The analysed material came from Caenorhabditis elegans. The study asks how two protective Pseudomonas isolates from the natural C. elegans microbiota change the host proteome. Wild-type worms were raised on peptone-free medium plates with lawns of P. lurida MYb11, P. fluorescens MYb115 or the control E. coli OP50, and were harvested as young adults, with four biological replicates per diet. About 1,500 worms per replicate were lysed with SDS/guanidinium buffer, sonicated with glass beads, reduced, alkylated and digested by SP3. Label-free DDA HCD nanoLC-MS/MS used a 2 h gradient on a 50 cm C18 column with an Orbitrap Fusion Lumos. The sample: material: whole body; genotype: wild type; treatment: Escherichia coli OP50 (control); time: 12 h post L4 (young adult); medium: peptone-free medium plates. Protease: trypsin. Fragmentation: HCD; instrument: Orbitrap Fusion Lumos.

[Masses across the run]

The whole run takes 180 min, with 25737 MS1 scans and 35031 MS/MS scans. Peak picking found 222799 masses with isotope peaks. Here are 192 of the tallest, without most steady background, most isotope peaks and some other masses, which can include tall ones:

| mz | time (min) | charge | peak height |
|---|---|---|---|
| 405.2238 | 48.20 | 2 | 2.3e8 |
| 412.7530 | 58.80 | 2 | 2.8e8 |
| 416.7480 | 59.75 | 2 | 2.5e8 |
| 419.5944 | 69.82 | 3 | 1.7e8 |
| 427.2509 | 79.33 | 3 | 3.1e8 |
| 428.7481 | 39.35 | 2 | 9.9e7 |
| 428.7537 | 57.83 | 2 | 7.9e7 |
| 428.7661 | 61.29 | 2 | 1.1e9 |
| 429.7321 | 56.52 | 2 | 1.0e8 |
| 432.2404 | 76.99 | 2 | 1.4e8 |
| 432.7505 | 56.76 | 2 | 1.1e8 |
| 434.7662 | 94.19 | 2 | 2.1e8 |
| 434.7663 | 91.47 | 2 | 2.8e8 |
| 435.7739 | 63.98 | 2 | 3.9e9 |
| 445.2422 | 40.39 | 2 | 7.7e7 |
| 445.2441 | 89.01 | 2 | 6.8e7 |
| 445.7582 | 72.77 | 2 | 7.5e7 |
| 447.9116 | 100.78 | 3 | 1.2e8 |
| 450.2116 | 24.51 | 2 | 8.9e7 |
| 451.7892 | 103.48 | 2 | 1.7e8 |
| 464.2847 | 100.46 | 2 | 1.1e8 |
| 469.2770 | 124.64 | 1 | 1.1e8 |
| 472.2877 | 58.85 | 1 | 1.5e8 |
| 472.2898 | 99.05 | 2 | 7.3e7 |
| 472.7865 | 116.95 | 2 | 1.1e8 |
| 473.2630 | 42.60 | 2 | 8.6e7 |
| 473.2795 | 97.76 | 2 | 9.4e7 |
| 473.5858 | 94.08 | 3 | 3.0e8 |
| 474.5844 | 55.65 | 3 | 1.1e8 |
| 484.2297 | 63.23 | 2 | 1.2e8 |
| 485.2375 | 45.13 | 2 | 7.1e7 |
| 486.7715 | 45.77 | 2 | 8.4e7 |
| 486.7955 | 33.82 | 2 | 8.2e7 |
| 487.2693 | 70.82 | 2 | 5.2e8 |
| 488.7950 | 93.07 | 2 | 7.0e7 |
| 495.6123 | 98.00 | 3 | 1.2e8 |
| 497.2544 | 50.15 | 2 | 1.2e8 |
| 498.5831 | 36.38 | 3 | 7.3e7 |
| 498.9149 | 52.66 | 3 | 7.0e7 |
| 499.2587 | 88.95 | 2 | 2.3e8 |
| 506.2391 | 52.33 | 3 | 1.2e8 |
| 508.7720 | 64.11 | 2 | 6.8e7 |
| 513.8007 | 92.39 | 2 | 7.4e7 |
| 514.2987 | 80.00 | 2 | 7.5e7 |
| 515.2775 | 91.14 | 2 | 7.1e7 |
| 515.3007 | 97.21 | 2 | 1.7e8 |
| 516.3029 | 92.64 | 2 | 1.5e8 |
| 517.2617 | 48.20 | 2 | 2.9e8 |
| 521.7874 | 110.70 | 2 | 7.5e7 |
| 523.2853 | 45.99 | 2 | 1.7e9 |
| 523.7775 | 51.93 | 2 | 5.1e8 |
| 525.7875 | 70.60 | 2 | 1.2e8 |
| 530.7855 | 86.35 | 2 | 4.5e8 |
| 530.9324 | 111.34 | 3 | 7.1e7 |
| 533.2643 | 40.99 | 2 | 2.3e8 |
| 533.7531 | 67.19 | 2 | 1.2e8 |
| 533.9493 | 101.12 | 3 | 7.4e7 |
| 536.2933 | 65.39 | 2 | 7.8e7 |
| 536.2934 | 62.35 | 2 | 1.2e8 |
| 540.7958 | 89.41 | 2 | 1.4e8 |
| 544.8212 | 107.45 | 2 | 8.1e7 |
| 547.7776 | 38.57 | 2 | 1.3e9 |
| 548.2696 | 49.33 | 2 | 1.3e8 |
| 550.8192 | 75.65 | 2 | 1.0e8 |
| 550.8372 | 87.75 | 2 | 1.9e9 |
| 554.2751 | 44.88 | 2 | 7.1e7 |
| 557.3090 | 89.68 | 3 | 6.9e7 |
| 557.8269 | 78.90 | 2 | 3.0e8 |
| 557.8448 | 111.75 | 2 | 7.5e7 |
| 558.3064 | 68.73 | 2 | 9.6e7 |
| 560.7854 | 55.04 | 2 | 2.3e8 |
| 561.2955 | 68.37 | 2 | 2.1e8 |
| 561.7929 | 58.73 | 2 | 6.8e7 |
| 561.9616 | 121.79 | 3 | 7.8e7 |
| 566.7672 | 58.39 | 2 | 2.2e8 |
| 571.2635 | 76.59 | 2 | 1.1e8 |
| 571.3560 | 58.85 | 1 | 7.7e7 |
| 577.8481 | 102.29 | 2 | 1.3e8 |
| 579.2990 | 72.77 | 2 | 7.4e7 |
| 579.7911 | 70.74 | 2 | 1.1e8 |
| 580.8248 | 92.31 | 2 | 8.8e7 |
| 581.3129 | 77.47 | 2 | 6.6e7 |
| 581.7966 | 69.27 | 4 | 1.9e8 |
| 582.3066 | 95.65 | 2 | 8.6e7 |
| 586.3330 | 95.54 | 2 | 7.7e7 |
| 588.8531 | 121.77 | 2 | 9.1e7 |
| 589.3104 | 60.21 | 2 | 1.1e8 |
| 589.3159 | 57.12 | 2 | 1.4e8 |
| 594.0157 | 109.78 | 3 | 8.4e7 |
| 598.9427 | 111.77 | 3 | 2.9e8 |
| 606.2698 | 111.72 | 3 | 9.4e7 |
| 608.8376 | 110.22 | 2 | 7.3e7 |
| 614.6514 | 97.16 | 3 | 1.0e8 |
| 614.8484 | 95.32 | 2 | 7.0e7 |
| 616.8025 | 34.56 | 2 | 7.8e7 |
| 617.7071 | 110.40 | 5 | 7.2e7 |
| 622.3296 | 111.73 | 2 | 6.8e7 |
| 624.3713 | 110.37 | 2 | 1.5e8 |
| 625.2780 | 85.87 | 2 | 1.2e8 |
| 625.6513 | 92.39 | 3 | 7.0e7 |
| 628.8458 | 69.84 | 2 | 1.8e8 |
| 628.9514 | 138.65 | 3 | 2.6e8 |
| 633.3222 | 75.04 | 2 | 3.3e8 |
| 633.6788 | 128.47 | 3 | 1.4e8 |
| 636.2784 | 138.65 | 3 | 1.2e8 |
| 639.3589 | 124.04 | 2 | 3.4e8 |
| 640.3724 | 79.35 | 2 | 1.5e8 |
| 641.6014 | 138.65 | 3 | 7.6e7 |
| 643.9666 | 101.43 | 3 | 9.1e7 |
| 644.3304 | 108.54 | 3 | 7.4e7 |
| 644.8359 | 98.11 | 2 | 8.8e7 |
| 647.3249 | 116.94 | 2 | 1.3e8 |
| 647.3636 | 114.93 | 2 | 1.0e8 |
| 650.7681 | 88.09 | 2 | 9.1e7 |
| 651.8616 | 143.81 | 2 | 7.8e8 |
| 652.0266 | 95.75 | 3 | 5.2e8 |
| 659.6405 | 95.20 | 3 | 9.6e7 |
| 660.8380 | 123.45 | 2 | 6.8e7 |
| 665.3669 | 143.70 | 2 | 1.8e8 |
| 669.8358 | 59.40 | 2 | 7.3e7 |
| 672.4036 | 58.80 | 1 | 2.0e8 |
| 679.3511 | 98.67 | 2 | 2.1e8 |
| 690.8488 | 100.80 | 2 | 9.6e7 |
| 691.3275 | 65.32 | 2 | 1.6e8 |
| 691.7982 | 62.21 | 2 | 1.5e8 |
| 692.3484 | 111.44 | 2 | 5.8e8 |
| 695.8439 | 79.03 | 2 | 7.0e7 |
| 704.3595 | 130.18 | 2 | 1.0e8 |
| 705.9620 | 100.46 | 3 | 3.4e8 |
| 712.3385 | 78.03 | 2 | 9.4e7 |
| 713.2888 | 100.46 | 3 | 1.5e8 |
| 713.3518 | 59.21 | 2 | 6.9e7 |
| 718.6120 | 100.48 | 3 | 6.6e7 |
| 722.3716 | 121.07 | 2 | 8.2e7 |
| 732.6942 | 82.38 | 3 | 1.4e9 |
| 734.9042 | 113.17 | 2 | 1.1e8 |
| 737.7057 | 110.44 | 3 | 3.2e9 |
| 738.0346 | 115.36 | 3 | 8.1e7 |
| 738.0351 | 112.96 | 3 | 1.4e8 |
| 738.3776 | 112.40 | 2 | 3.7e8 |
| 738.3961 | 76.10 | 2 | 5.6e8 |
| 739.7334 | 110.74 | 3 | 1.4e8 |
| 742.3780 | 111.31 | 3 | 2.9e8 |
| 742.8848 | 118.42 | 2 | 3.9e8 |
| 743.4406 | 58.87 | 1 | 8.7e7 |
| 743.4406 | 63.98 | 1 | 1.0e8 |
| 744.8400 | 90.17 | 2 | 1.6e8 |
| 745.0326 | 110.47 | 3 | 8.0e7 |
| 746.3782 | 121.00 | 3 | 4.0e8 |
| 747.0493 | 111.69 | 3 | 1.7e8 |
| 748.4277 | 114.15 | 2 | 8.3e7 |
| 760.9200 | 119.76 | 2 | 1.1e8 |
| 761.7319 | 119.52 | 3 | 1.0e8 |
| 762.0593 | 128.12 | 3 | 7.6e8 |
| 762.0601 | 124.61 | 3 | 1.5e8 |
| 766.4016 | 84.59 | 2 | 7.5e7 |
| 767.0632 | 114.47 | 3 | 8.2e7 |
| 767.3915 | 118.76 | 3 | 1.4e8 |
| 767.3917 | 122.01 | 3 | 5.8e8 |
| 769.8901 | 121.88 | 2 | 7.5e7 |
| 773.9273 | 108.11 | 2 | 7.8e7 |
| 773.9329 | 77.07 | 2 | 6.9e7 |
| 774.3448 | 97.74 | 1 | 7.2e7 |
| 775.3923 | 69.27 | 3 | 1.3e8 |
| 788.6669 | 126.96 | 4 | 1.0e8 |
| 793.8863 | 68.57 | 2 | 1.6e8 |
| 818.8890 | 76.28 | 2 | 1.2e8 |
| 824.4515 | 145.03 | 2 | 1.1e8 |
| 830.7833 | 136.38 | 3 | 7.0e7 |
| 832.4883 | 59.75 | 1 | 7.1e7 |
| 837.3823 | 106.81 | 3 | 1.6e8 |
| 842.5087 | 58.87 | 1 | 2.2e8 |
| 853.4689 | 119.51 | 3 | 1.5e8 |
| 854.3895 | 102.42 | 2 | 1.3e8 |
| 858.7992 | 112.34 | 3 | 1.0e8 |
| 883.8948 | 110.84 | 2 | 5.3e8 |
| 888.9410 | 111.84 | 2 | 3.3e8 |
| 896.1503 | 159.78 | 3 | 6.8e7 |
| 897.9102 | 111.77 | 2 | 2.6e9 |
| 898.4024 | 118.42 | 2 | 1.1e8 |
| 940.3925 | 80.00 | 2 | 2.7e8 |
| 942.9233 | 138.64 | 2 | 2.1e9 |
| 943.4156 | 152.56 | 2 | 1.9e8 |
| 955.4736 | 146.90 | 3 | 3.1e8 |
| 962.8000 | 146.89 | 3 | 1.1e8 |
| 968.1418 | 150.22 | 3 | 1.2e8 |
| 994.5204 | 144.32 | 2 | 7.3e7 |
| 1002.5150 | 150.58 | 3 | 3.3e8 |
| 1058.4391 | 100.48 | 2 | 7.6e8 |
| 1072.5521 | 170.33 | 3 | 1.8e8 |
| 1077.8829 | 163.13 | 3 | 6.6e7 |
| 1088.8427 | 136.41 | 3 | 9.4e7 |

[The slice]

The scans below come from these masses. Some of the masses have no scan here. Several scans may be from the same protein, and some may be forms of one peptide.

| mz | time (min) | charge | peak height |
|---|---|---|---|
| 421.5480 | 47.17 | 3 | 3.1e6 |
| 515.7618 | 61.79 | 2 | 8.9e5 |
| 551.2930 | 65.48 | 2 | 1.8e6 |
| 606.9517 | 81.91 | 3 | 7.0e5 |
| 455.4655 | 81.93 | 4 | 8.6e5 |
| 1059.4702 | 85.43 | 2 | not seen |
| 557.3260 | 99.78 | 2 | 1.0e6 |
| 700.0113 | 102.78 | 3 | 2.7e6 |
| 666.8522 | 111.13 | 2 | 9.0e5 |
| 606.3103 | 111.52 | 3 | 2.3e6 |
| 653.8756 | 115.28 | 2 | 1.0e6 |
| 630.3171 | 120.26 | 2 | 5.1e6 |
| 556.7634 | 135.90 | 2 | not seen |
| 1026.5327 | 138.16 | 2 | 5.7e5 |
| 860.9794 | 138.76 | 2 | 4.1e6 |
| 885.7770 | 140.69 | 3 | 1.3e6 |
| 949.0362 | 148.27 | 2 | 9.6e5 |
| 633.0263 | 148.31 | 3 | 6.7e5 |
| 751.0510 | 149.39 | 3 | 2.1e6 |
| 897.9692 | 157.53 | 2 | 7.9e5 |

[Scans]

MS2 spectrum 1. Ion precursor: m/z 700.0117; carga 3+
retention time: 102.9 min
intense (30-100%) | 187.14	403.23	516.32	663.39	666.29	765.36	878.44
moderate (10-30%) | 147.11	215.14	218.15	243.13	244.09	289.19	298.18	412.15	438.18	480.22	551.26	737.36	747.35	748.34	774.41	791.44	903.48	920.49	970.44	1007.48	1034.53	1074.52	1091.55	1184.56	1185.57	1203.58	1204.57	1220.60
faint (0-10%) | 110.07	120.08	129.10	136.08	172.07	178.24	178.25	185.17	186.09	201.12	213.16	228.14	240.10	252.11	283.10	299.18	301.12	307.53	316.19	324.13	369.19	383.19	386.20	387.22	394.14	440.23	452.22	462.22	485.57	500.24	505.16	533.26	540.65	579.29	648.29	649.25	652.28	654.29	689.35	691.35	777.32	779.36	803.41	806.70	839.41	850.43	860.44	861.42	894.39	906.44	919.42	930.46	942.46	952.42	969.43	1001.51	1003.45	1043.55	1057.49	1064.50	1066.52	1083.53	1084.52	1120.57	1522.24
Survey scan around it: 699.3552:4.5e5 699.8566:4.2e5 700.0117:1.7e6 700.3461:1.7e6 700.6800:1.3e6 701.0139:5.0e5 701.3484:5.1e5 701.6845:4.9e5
Sequence: none found

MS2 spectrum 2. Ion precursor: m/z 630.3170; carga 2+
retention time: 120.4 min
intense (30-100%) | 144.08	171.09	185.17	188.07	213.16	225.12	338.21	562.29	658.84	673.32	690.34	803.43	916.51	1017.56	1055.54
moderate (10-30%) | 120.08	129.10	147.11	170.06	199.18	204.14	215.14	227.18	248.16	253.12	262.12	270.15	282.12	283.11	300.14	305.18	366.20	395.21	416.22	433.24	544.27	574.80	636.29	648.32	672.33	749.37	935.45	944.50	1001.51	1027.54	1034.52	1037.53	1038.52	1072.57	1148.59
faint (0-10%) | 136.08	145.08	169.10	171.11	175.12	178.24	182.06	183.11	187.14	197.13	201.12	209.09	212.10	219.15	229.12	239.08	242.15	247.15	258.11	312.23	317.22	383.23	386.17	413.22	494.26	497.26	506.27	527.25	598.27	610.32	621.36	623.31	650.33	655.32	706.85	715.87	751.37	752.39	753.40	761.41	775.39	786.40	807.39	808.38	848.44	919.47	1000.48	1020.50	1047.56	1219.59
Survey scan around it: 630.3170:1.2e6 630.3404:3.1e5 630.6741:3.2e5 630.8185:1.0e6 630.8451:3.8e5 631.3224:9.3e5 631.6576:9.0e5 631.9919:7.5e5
Sequence: no confident match

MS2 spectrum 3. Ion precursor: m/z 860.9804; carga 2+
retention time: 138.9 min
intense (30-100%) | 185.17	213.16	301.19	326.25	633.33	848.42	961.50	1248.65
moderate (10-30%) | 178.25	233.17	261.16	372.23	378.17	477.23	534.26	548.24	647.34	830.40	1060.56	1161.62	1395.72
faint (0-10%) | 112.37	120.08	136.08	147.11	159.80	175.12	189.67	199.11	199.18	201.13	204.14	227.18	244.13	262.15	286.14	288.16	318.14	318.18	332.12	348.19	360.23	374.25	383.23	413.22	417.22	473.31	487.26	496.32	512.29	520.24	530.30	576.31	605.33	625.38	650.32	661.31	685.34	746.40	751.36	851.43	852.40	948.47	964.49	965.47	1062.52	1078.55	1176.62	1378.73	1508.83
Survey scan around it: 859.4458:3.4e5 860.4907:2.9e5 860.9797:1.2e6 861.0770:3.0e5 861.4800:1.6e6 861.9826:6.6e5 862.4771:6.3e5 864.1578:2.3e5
Sequence: VILFSTVLPTYDAPGK, confident
Fragment ions: y8 at 848.42, b2 at 213.16, y9 at 961.50, a2 at 185.17, y3 at 301.19, y12 at 1248.65, b3 at 326.25, y4 at 372.23, internal PTYDA at 548.24, y13 at 1395.72, y11 at 1161.62, y10 at 1060.56, internal LF-CO at 233.17, y8-H2O at 830.40, internal LF at 261.16, internal IL at 227.18, y5 at 487.26, y14-NH3²⁺ at 746.40, imm(F) at 120.08, imm(Y) at 136.08, b4 at 473.31, y6 at 650.32, y7 at 751.36, y2 at 204.14, internal STV at 288.16, internal IL-CO at 199.18, y1 at 147.11, internal LFS at 348.19, internal ILF at 374.25, internal TV at 201.13, internal PT at 199.11

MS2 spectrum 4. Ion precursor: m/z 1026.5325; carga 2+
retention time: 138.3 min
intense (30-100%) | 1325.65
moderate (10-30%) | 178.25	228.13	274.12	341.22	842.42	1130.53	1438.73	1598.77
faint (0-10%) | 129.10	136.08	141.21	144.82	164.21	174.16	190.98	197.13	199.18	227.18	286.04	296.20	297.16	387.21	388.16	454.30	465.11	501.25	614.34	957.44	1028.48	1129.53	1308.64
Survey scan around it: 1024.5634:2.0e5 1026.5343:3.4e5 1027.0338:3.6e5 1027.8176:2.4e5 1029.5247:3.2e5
Sequence: ILNLC[+57.0215]LPVTADYNQVYR, confident
Fragment ions: y11 at 1325.65, b3 at 341.22, y6 at 842.42, y13 at 1598.77, y12 at 1438.73, internal LN at 228.13, internal LC[+57.0215] at 274.12, y9 isotope at 1130.53, y9 at 1129.53, a2 at 199.18, b5 at 614.34, internal LNLC[+57.0215] at 501.25, internal LC[+57.0215]L at 387.21, y8 at 1028.48, b4 at 454.30, internal NLC[+57.0215] at 388.16, b2 at 227.18, imm(Y) at 136.08, internal PV at 197.13

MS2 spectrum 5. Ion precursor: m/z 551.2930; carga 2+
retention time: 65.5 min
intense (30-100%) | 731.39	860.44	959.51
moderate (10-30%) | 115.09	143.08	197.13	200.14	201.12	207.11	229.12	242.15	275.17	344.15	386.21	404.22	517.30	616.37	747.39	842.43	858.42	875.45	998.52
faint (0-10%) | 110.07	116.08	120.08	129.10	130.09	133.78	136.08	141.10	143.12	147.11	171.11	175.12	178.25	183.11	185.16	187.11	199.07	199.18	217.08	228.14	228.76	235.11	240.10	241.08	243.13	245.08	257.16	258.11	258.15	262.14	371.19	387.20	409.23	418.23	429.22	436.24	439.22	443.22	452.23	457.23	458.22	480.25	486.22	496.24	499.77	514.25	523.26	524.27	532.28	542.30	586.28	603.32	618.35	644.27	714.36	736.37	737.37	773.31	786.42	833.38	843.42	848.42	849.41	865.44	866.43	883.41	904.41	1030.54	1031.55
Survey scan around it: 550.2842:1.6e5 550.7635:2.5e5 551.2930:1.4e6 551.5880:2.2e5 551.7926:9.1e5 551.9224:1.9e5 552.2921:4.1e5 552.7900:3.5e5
Sequence: AAVEDVIEQK, confident
Fragment ions: y7 at 860.44, y6 at 731.39, y8 at 959.51, y4 at 517.30, y5 at 616.37, internal VE-CO at 201.12, y3 at 404.22, y3-H2O at 386.21, b3 at 242.15, y2 at 275.17, internal VE at 229.12, b2 at 143.08, internal VED at 344.15, y7-H2O at 842.43, a2 at 115.09, y2-NH3 at 258.15, internal AV-CO at 143.12, internal EDVI at 457.23, b4 at 371.19, y1 at 147.11, y1-H2O at 129.10, y2-H2O at 257.16, internal VEDV at 443.22, y6-NH3 at 714.36, internal AV at 171.11, y8²⁺ at 480.25, b5 at 486.22, y1-NH3 at 130.09, internal EQ at 258.11, internal ED at 245.08, y9 isotope at 1031.55, y9 at 1030.54, a5 at 458.22, internal EQ-H2O at 240.10, internal IE at 243.13, internal ED-CO at 217.08

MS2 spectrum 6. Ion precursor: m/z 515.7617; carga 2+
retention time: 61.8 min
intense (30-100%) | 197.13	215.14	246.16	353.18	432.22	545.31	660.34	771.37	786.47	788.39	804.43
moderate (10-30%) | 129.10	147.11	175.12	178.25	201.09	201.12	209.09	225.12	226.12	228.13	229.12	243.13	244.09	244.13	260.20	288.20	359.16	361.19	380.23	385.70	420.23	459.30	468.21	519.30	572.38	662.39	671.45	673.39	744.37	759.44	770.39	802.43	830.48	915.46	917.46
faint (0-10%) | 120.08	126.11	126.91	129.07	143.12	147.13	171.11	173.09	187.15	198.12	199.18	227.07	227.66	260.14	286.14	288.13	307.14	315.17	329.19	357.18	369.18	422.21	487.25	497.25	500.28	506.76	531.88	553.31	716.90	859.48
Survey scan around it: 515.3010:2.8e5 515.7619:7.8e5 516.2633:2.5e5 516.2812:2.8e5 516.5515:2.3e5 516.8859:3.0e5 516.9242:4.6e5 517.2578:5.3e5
Sequence: ELQDIADAR, confident
Fragment ions: y6 at 660.34, y2 at 246.16, y4 at 432.22, a2 at 215.14, y7 at 788.39, y5 at 545.31, b3-H2O at 353.18, y7-NH3 at 771.37, b4-H2O at 468.21, b2-H2O at 225.12, y1 at 175.12, y7-H2O²⁺ at 385.70, y3 at 361.19, internal QD at 244.09, internal DI-CO at 201.12, internal DI at 229.12, b2 at 243.13, y7-H2O at 770.39, precursor-H2O²⁺ at 506.76, internal LQD at 357.18

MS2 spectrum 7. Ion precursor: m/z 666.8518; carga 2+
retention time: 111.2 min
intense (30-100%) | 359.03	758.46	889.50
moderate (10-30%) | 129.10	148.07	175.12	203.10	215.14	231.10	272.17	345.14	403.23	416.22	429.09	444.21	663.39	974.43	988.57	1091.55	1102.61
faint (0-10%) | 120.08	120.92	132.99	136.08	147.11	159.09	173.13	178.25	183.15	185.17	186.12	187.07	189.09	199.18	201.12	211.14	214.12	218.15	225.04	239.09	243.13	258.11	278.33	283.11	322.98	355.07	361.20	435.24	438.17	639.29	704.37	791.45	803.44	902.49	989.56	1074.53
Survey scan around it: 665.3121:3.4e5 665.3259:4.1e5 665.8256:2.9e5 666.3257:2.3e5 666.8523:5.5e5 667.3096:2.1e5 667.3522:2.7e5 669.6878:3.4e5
Sequence: TENVMPLIYPR, confident
Fragment ions: y6 at 758.46, y7 at 889.50, b3 at 345.14, y9 at 1102.61, b2 at 231.10, y8 at 988.57, a4 at 416.22, y2 at 272.17, b4 at 444.21, a2 at 203.10, y1 at 175.12, imm(Y) at 136.08, internal NV-CO at 186.12, internal NV at 214.12, internal PL at 211.14, y3 at 435.24, internal PL-CO at 183.15

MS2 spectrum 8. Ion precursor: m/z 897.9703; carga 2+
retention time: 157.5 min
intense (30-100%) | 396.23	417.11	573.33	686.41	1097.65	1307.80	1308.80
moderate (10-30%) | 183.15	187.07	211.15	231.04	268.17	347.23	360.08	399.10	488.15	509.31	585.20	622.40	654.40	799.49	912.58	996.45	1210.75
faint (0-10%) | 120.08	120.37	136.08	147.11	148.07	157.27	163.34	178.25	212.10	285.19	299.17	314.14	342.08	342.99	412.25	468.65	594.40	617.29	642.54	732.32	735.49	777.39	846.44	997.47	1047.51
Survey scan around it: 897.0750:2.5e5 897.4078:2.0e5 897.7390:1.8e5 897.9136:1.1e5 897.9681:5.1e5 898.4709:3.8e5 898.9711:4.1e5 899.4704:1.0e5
Sequence: C[+39.9949]SEGAPLGQLILPESLK, likely
Fragment ions: y5 at 573.33, b4 at 417.11, y6 at 686.41, y12 isotope at 1308.80, y10 at 1097.65, internal PLGQ at 396.23, y12 at 1307.80, y12²⁺ at 654.40, internal EG at 187.07, y7 at 799.49, internal PL-CO at 183.15, internal PLGQL at 509.31, y8 at 912.58, b10 at 996.45, internal PLGQLI at 622.40, internal PL at 211.15, b6 at 585.20, b4-H2O at 399.10, b5 at 488.15, y3 at 347.23, internal PLG at 268.17, b3 at 360.08, y11 at 1210.75, b2 at 231.04, internal LGQ at 299.17, internal PES at 314.14, internal LGQL at 412.25, b3-H2O at 342.08, y1 at 147.11

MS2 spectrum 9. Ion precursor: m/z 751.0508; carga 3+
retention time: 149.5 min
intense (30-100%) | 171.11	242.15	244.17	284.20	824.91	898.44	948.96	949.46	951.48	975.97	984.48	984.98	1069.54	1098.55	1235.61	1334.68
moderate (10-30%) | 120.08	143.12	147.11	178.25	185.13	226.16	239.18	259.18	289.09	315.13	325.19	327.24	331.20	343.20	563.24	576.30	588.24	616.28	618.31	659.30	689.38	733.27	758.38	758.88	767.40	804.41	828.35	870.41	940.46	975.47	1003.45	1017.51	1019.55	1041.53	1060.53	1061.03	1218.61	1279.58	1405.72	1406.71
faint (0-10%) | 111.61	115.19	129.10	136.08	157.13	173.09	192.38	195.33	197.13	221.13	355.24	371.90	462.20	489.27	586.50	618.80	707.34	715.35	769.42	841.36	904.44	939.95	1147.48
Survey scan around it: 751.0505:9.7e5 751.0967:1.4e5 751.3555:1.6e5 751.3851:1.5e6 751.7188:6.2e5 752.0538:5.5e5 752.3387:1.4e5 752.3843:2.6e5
Sequence: IGLATFDQAVHFFDISSASPK, confident
Fragment ions: y17²⁺ isotope at 949.46, y11 at 1235.61, y2 at 244.17, y18²⁺ isotope at 984.98, y10 at 1098.55, y17²⁺ at 948.96, b3 at 284.20, y18²⁺ at 984.48, y9 at 951.48, y20²⁺ at 1069.54, y16²⁺ at 898.44, y12 at 1334.68, y18-NH3²⁺ at 975.97, b2 at 171.11, internal GLA at 242.15, y15²⁺ at 824.91, y14-NH3²⁺ at 758.88, y3 at 331.20, y11²⁺ at 618.31, y7 at 689.38, y6 at 576.30, y14²⁺ at 767.40, internal DQA at 315.13, y20-NH3²⁺ at 1061.03, y8 at 804.41, y18-H2O²⁺ at 975.47, y14-H2O²⁺ at 758.38, a4 at 327.24, imm(F) at 120.08, a2 at 143.12, y13 at 1405.72, y17-NH3²⁺ at 940.46, internal GLAT at 343.20, y1 at 147.11, y20-H2O²⁺ at 1060.53, internal LA at 185.13, y2-H2O at 226.16, y17-H2O²⁺ at 939.95, b4 at 355.24, internal FDQA at 462.20, y5 at 489.27, internal LA-CO at 157.13, internal AT at 173.09, y1-H2O at 129.10

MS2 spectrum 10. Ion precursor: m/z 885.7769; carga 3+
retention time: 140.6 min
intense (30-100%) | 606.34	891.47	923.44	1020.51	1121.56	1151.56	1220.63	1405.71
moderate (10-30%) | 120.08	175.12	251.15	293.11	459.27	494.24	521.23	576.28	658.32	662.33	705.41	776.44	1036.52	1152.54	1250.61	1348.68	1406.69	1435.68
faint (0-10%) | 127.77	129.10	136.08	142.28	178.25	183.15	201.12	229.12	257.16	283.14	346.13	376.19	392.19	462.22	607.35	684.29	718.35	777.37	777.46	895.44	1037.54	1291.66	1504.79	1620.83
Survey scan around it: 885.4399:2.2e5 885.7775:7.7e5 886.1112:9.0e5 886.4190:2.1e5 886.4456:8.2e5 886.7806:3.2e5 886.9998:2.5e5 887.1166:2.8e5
Sequence: LHGGEPANFLDVGGAVTEDAVFNAVR, confident
Fragment ions: y10 at 1121.56, y9 at 1020.51, y8 at 891.47, b11 at 1151.56, y14 at 1405.71, y11 at 1220.63, y5 at 606.34, b9 at 923.44, y7 at 776.44, y6 at 705.41, b5 at 494.24, b11²⁺ at 576.28, b7 at 662.33, y13 at 1348.68, b15 at 1435.68, imm(F) at 120.08, b10 at 1036.52, y4 at 459.27, internal PANFLD at 658.32, b2 at 251.15, y1 at 175.12, b12 at 1250.61, b9²⁺ at 462.22, y15 at 1504.79, internal LD at 229.12, a9 at 895.44, internal TED at 346.13, y12 at 1291.66, b15²⁺ at 718.35, internal PAN at 283.14, internal VT at 201.12, y2-NH3 at 257.16, internal FLD at 376.19

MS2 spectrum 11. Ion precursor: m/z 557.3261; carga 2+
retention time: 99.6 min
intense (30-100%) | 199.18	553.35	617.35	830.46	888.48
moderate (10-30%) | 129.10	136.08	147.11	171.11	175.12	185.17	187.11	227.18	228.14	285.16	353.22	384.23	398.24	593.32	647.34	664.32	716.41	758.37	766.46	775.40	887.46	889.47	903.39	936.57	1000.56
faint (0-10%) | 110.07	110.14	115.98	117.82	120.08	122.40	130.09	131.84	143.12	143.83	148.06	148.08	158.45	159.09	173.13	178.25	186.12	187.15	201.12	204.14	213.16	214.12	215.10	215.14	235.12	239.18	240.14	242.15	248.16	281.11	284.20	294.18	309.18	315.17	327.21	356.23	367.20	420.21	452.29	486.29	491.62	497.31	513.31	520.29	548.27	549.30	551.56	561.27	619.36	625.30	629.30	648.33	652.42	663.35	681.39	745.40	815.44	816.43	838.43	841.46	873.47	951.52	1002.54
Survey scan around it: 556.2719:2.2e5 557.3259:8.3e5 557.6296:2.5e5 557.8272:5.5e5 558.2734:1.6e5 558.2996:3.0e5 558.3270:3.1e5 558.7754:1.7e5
Sequence: IGLNVPM[+15.9949]VVR, confident
Fragment ions: y5 at 617.35, y5-CH4SO at 553.35, y7 at 830.46, y9 at 1000.56, y1 at 175.12, y7-CH4SO at 766.46, y6 at 716.41, internal GLN at 285.16, y9-CH4SO at 936.57, b4 at 398.24, internal GLNV at 384.23, b2 at 171.11, y6-CH4SO at 652.42, a2 at 143.12, b3 at 284.20, internal LNV at 327.21, y3-NH3 at 356.23, y4 at 520.29, b5 at 497.31, y5²⁺ at 309.18

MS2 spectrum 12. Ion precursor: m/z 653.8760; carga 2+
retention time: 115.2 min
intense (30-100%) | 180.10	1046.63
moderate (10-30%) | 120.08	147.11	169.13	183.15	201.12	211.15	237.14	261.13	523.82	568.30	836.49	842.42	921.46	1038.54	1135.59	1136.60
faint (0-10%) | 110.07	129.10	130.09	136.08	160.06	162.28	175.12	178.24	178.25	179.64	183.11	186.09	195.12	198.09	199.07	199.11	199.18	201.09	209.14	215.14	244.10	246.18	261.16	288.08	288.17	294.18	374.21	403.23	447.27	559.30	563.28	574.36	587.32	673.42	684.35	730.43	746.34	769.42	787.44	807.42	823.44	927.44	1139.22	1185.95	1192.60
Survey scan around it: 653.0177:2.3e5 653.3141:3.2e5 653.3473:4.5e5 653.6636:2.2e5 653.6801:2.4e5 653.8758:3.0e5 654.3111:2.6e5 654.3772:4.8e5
Sequence: LM[+15.9949]PLYVNSILK, confident
Fragment ions: y9 at 1046.63, y7 at 836.49, b2 at 261.13, y9²⁺ at 523.82, y1 at 147.11, y6 at 673.42, internal PLYVN at 587.32, imm(Y) at 136.08, y1-H2O at 129.10, b3-CH4SO at 294.18, internal PLY at 374.21, y5 at 574.36, y1-NH3 at 130.09

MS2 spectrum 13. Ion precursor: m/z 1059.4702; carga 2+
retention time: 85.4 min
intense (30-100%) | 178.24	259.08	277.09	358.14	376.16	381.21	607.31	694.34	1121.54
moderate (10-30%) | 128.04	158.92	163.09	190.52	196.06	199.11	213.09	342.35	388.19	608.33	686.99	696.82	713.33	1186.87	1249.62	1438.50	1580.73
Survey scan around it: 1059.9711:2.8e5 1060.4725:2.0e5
Sequence: EM[+15.9949]VYGSADGAGQELSPEYAK, probable
Fragment ions: y5 at 607.31, b2 at 277.09, b2-H2O at 259.08, y6 at 694.34, y3 at 381.21, b3 at 376.16, b3-H2O at 358.14, y10 at 1121.54, y12 at 1249.62, b2-CH4SO at 213.09

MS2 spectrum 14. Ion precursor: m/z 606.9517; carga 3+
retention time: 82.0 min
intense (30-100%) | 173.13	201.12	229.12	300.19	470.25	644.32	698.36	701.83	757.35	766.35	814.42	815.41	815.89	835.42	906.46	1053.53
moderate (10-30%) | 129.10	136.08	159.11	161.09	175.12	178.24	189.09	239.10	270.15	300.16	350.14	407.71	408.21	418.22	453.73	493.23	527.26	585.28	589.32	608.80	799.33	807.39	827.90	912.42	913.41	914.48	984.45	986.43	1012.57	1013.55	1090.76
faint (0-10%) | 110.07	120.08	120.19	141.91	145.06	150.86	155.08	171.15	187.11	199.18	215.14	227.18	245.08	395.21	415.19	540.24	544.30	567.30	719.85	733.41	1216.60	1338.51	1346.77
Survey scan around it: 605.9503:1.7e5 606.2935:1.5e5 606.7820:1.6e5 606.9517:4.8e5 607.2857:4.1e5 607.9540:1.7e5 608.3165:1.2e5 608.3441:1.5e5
Sequence: TSVEDAYFAHLDHTGR, confident
Fragment ions: internal VE-CO at 201.12, y13²⁺ at 766.35, y12²⁺ at 701.83, y4 at 470.25, y13-H2O²⁺ at 757.35, y7 at 835.42, internal VE at 229.12, y8 at 906.46, y9 at 1053.53, y11²⁺ at 644.32, y14²⁺ at 815.89, y6 at 698.36, y5 at 585.28, b2 at 189.09, y10²⁺ at 608.80, a2 at 161.09, b3-H2O at 270.15, b8 at 913.41, imm(Y) at 136.08, y9²⁺ at 527.26, y1 at 175.12, b9 at 984.45, y7²⁺ at 418.22, y8²⁺ at 453.73, internal DAY at 350.14, internal SV-CO at 159.11, y10 at 1216.60, internal SV at 187.11, imm(F) at 120.08, imm(H) at 110.07

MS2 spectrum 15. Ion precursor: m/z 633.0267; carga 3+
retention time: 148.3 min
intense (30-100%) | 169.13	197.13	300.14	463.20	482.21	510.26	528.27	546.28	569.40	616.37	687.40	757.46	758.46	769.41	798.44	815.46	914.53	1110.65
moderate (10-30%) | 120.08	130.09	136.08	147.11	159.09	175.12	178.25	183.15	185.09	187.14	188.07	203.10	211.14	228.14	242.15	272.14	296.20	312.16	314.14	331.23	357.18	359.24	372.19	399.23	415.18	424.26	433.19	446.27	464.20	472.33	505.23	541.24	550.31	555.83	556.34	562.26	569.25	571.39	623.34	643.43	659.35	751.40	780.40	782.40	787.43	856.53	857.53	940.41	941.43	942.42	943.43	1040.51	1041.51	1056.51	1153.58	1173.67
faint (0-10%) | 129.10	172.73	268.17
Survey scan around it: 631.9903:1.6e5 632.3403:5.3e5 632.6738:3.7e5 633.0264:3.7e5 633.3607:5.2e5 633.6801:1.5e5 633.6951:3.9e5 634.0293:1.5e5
Sequence: TTETILQPVVQAGLDALK, confident
Fragment ions: y9 at 914.53, y11 at 1110.65, y7 at 687.40, b5-H2O at 528.27, y6 at 616.37, y8 at 815.46, y8-NH3 at 798.44, b7-H2O at 769.41, b5 at 546.28, b7 at 787.43, b4-H2O at 415.18, internal AGL at 242.15, y1 at 147.11, b3-H2O at 314.14, b2-H2O at 185.09, internal AGLD at 357.18, y11²⁺ at 555.83, b2 at 203.10, b4 at 433.19, y8-H2O²⁺ at 399.23, y3 at 331.23, y4 at 446.27, y1-NH3 at 130.09, internal PVV at 296.20, y1-H2O at 129.10
Probable second peptide in the scan: LADHITEC[+57.0215]VVDAVLAIR/3 at m/z 632.34, with y1 at 175.12, y3 at 359.24, y4 at 472.33, y5 at 571.39, y7 at 757.46, y8 at 856.53

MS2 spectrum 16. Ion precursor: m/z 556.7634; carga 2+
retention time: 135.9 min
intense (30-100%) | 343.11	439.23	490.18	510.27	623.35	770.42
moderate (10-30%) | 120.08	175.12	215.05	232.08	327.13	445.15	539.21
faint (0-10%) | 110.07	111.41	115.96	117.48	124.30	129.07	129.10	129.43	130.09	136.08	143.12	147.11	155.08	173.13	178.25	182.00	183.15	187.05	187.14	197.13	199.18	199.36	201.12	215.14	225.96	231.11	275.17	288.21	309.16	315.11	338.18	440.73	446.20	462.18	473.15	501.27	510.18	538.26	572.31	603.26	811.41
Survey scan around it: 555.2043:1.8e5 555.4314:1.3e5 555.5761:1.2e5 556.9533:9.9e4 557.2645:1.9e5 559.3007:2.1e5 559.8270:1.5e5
Sequence: C[+39.9949]AQFLATYR, likely
Fragment ions: b3 at 343.11, y4 at 510.27, y5 at 623.35, y6 at 770.42, b4 at 490.18, y3 at 439.23, b2 at 215.05, y1 at 175.12, imm(F) at 120.08, a3 at 315.11, imm(Y) at 136.08, y2 at 338.18, a4 at 462.18, a2 at 187.05, b5 at 603.26, y7-H2O²⁺ at 440.73, b4-NH3 at 473.15

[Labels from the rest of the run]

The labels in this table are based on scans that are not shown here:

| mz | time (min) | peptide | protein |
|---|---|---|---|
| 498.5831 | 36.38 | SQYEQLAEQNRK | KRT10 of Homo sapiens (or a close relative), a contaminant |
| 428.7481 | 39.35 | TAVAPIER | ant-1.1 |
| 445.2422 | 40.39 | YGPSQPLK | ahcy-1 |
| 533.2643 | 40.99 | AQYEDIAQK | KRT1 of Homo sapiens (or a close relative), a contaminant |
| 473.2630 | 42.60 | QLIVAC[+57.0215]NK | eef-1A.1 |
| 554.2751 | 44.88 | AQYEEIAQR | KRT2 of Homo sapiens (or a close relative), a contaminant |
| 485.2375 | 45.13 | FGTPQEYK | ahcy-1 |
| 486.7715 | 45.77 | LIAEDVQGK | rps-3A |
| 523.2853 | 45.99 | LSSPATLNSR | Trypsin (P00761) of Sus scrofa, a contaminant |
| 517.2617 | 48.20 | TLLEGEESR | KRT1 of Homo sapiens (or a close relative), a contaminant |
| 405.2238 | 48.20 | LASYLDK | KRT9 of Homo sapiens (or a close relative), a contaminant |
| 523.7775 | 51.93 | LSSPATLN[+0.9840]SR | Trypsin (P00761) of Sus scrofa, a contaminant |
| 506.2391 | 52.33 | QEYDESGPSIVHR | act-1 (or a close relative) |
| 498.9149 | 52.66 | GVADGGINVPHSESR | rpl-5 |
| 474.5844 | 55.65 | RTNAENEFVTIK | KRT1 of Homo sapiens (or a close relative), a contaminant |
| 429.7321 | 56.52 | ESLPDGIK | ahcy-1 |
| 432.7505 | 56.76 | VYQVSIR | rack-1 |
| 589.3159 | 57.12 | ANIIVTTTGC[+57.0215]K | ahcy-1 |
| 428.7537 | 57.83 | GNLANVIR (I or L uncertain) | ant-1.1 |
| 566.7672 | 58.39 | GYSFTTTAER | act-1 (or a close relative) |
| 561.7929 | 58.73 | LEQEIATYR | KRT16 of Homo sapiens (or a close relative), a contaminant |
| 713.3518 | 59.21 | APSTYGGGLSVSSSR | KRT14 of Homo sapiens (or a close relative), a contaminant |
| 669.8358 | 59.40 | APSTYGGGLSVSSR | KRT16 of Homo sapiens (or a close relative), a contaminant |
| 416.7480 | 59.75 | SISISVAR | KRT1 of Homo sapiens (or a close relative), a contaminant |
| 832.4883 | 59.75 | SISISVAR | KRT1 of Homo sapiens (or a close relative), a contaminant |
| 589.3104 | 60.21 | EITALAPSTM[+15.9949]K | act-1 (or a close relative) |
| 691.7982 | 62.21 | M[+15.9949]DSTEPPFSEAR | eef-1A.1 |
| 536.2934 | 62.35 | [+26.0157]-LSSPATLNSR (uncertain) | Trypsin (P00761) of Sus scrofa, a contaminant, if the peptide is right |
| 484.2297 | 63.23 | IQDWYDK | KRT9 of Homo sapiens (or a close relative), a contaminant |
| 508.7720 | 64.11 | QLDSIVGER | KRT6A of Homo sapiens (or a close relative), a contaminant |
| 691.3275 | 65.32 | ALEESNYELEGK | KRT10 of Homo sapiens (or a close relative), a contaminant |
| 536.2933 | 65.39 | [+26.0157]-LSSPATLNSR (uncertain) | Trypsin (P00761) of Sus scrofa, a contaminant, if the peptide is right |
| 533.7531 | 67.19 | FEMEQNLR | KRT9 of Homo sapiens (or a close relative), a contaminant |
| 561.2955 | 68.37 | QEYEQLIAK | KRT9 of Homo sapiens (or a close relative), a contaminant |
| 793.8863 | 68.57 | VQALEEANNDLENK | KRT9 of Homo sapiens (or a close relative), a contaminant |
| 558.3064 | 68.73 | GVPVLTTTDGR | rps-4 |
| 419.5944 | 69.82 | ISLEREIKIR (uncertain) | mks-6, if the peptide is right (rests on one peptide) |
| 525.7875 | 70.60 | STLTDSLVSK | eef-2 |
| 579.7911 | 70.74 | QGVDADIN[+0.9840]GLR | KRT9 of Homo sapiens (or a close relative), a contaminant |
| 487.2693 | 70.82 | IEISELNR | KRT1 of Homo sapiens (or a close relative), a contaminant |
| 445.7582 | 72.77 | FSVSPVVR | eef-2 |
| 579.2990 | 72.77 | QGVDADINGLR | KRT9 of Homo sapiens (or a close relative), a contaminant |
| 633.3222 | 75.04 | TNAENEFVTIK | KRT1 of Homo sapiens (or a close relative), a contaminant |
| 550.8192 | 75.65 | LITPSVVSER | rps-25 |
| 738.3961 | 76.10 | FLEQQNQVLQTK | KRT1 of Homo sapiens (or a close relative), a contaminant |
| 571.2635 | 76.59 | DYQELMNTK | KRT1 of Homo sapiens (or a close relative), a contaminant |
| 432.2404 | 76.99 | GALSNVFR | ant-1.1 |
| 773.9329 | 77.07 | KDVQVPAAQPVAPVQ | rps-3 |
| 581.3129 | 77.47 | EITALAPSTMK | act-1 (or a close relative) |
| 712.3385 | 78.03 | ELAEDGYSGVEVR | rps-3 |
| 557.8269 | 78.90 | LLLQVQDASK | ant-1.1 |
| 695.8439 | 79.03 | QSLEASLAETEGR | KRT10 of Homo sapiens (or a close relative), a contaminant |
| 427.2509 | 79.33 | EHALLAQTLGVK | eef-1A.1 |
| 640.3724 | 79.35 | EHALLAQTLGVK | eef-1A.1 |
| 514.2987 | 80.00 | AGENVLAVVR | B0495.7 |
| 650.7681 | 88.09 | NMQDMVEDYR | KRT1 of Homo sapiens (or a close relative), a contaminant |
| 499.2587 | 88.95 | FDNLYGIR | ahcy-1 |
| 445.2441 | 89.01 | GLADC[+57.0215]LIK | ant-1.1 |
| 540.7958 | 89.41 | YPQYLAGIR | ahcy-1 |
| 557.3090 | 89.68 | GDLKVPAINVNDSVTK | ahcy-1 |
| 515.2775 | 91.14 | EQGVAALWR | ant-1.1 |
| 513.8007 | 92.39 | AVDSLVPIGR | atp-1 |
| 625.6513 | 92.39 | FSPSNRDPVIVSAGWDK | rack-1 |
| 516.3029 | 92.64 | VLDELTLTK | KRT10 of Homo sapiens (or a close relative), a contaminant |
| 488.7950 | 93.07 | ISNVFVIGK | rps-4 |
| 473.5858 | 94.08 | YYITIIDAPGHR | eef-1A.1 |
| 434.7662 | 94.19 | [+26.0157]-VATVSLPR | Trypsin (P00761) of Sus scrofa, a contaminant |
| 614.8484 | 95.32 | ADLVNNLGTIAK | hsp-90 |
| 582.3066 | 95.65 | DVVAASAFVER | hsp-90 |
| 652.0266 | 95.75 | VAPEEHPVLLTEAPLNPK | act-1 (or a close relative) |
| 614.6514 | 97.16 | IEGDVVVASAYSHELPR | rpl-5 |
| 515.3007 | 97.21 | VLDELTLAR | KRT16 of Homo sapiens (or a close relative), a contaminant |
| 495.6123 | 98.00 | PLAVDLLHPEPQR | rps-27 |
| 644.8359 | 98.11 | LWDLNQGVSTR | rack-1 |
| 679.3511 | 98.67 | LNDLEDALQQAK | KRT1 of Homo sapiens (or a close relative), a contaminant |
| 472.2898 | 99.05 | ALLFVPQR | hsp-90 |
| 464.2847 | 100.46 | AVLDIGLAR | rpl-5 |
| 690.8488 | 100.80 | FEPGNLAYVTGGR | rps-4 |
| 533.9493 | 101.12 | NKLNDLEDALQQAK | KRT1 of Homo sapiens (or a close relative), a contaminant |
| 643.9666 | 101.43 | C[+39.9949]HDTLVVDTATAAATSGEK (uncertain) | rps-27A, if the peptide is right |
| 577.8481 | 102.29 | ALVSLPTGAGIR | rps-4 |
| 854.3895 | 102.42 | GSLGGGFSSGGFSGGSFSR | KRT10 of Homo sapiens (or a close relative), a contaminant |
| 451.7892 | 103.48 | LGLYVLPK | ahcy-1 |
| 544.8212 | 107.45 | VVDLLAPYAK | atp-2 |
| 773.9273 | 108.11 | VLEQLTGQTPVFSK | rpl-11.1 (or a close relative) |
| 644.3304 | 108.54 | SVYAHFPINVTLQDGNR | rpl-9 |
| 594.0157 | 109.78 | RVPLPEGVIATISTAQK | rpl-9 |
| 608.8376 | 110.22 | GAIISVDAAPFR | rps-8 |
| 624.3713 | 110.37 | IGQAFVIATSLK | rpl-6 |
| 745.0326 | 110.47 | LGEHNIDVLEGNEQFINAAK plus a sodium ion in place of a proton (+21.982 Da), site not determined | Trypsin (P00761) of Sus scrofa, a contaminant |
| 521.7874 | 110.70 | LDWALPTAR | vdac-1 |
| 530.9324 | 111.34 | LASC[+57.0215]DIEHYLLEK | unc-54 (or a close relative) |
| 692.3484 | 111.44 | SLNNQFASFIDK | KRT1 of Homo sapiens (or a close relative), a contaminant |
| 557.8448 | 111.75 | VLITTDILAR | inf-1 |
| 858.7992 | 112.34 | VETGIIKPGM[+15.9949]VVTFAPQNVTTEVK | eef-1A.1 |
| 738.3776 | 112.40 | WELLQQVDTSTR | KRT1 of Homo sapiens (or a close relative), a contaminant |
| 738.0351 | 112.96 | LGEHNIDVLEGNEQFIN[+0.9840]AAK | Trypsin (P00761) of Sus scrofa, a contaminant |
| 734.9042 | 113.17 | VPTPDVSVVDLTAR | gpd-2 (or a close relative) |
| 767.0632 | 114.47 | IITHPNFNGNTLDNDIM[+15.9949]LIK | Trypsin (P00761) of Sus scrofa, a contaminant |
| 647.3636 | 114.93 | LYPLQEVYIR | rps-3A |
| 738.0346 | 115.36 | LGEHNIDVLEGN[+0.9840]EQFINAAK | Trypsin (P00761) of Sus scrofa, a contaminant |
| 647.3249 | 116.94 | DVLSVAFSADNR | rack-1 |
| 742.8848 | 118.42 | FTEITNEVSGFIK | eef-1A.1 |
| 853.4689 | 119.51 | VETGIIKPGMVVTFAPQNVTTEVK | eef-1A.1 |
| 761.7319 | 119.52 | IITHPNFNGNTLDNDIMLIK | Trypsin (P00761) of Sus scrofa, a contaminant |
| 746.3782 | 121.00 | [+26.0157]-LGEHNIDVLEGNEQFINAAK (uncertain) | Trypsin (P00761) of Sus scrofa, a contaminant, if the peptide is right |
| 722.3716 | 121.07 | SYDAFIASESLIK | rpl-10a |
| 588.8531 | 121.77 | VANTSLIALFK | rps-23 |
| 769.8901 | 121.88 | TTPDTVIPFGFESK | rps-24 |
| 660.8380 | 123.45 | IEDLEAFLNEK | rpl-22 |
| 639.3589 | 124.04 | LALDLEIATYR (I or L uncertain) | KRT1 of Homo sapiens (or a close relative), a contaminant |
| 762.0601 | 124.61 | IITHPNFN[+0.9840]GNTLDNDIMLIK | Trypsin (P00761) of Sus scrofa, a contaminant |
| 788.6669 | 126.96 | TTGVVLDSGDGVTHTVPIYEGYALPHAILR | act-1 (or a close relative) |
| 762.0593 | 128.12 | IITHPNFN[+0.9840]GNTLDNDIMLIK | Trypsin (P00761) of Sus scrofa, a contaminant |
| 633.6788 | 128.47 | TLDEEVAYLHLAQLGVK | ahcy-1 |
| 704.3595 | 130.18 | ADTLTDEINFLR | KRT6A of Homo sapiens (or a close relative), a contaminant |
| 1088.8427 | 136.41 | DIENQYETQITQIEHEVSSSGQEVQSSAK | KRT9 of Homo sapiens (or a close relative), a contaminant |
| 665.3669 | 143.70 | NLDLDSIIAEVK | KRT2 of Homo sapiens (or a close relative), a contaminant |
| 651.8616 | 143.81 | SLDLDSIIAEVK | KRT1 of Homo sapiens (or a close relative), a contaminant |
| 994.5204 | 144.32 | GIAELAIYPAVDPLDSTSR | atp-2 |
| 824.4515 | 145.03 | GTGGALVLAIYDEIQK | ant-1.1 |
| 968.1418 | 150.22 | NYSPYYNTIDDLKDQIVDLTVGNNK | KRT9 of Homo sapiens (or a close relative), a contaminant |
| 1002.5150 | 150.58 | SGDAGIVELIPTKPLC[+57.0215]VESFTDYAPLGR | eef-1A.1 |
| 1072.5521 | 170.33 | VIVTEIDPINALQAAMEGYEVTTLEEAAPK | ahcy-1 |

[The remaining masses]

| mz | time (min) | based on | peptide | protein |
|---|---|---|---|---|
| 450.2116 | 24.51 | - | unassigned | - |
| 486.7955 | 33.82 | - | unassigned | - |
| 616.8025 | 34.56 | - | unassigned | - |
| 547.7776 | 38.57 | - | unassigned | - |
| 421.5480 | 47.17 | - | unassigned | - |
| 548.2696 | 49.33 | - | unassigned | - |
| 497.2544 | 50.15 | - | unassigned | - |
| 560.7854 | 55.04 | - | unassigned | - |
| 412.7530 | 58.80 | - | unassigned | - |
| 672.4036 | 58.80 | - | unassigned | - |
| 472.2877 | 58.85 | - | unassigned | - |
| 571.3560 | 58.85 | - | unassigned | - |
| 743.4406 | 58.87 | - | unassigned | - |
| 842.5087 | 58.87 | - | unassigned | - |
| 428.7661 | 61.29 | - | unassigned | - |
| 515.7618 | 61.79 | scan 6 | ELQDIADAR | Protein PFC0760c-like (G5EFT0) |
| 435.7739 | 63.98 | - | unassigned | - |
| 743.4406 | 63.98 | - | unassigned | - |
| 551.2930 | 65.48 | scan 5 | AAVEDVIEQK | Protein PFC0760c-like (G5EFT0) |
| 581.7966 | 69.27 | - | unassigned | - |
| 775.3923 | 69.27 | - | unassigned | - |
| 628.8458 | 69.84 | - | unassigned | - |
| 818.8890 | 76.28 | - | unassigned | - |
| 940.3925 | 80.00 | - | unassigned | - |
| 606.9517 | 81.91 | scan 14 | TSVEDAYFAHLDHTGR | sec-24.1 |
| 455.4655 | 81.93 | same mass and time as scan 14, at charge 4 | TSVEDAYFAHLDHTGR | sec-24.1 |
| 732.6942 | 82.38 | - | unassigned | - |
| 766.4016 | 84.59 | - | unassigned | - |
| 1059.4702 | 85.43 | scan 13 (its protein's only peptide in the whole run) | EM[+15.9949]VYGSADGAGQELSPEYAK | calu-1 (rests on one peptide) |
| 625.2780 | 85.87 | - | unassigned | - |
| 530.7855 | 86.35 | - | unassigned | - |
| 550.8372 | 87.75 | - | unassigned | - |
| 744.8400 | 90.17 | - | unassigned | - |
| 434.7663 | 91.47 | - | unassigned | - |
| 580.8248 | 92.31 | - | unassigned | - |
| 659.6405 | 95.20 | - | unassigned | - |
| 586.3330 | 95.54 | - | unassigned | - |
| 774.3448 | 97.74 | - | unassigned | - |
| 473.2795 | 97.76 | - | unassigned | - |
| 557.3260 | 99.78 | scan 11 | IGLNVPM[+15.9949]VVR | sucg-1 |
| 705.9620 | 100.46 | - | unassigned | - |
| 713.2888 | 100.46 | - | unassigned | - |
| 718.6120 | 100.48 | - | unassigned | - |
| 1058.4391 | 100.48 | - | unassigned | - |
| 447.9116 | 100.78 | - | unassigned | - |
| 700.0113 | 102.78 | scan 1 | unassigned | - |
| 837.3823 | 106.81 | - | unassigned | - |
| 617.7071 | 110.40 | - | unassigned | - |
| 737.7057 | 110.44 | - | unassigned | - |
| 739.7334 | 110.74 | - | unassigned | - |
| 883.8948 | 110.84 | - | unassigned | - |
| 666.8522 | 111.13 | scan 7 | TENVMPLIYPR | sec-24.1 |
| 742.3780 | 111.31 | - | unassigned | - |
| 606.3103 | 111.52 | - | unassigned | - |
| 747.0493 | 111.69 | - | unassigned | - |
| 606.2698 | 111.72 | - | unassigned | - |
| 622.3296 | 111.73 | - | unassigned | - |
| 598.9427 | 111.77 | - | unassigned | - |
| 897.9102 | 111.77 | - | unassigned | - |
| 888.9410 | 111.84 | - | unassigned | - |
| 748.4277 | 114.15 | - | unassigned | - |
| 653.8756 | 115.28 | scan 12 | LM[+15.9949]PLYVNSILK | sec-24.1 |
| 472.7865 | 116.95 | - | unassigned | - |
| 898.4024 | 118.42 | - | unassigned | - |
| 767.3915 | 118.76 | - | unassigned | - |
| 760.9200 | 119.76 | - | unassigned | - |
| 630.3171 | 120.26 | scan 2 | unassigned | - |
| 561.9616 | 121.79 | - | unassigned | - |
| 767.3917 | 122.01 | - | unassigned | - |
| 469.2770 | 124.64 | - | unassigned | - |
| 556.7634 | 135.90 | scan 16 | C[+39.9949]AQFLATYR (uncertain) | sec-24.1, if the peptide is right |
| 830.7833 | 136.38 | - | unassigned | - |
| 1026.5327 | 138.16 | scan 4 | ILNLC[+57.0215]LPVTADYNQVYR | sec-24.1 |
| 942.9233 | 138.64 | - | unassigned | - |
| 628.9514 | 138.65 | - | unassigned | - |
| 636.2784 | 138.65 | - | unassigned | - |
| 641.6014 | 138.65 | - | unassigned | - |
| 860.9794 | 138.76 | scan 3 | VILFSTVLPTYDAPGK | sec-24.1 |
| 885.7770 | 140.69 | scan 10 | LHGGEPANFLDVGGAVTEDAVFNAVR | sucg-1 |
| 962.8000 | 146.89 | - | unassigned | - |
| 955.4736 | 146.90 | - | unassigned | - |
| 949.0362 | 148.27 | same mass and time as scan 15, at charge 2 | TTETILQPVVQAGLDALK | sec-24.1 |
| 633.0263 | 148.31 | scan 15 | TTETILQPVVQAGLDALK | sec-24.1 |
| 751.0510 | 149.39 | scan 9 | IGLATFDQAVHFFDISSASPK | sec-24.1 |
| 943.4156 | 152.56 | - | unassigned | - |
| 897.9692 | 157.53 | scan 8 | C[+39.9949]SEGAPLGQLILPESLK (uncertain) | sec-24.1, if the peptide is right |
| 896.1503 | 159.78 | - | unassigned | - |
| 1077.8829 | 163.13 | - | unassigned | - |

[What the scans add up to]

- Scans 3, 4, 7, 9, 12, 14 and 15: 7 peptides of Protein transport protein Sec24C (sec-24.1, Q19371). These scans cover residues 486-501, 579-599, 644-661, 669-684, 853-869, 932-942 and 969-979 of its 1126 residues. Scans 8 and 16 may belong here too.
- Scans 5 and 6: 2 peptides of Protein PFC0760c-like (CELE_T12D8.9, G5EFT0). These scans cover residues 628-636 and 659-668 of its 1183 residues.
- Scans 10 and 11: 2 peptides of Succinate--CoA ligase [GDP-forming] subunit beta, mitochondrial (sucg-1, P53589). These scans cover residues 306-331 and 367-376 of its 415 residues.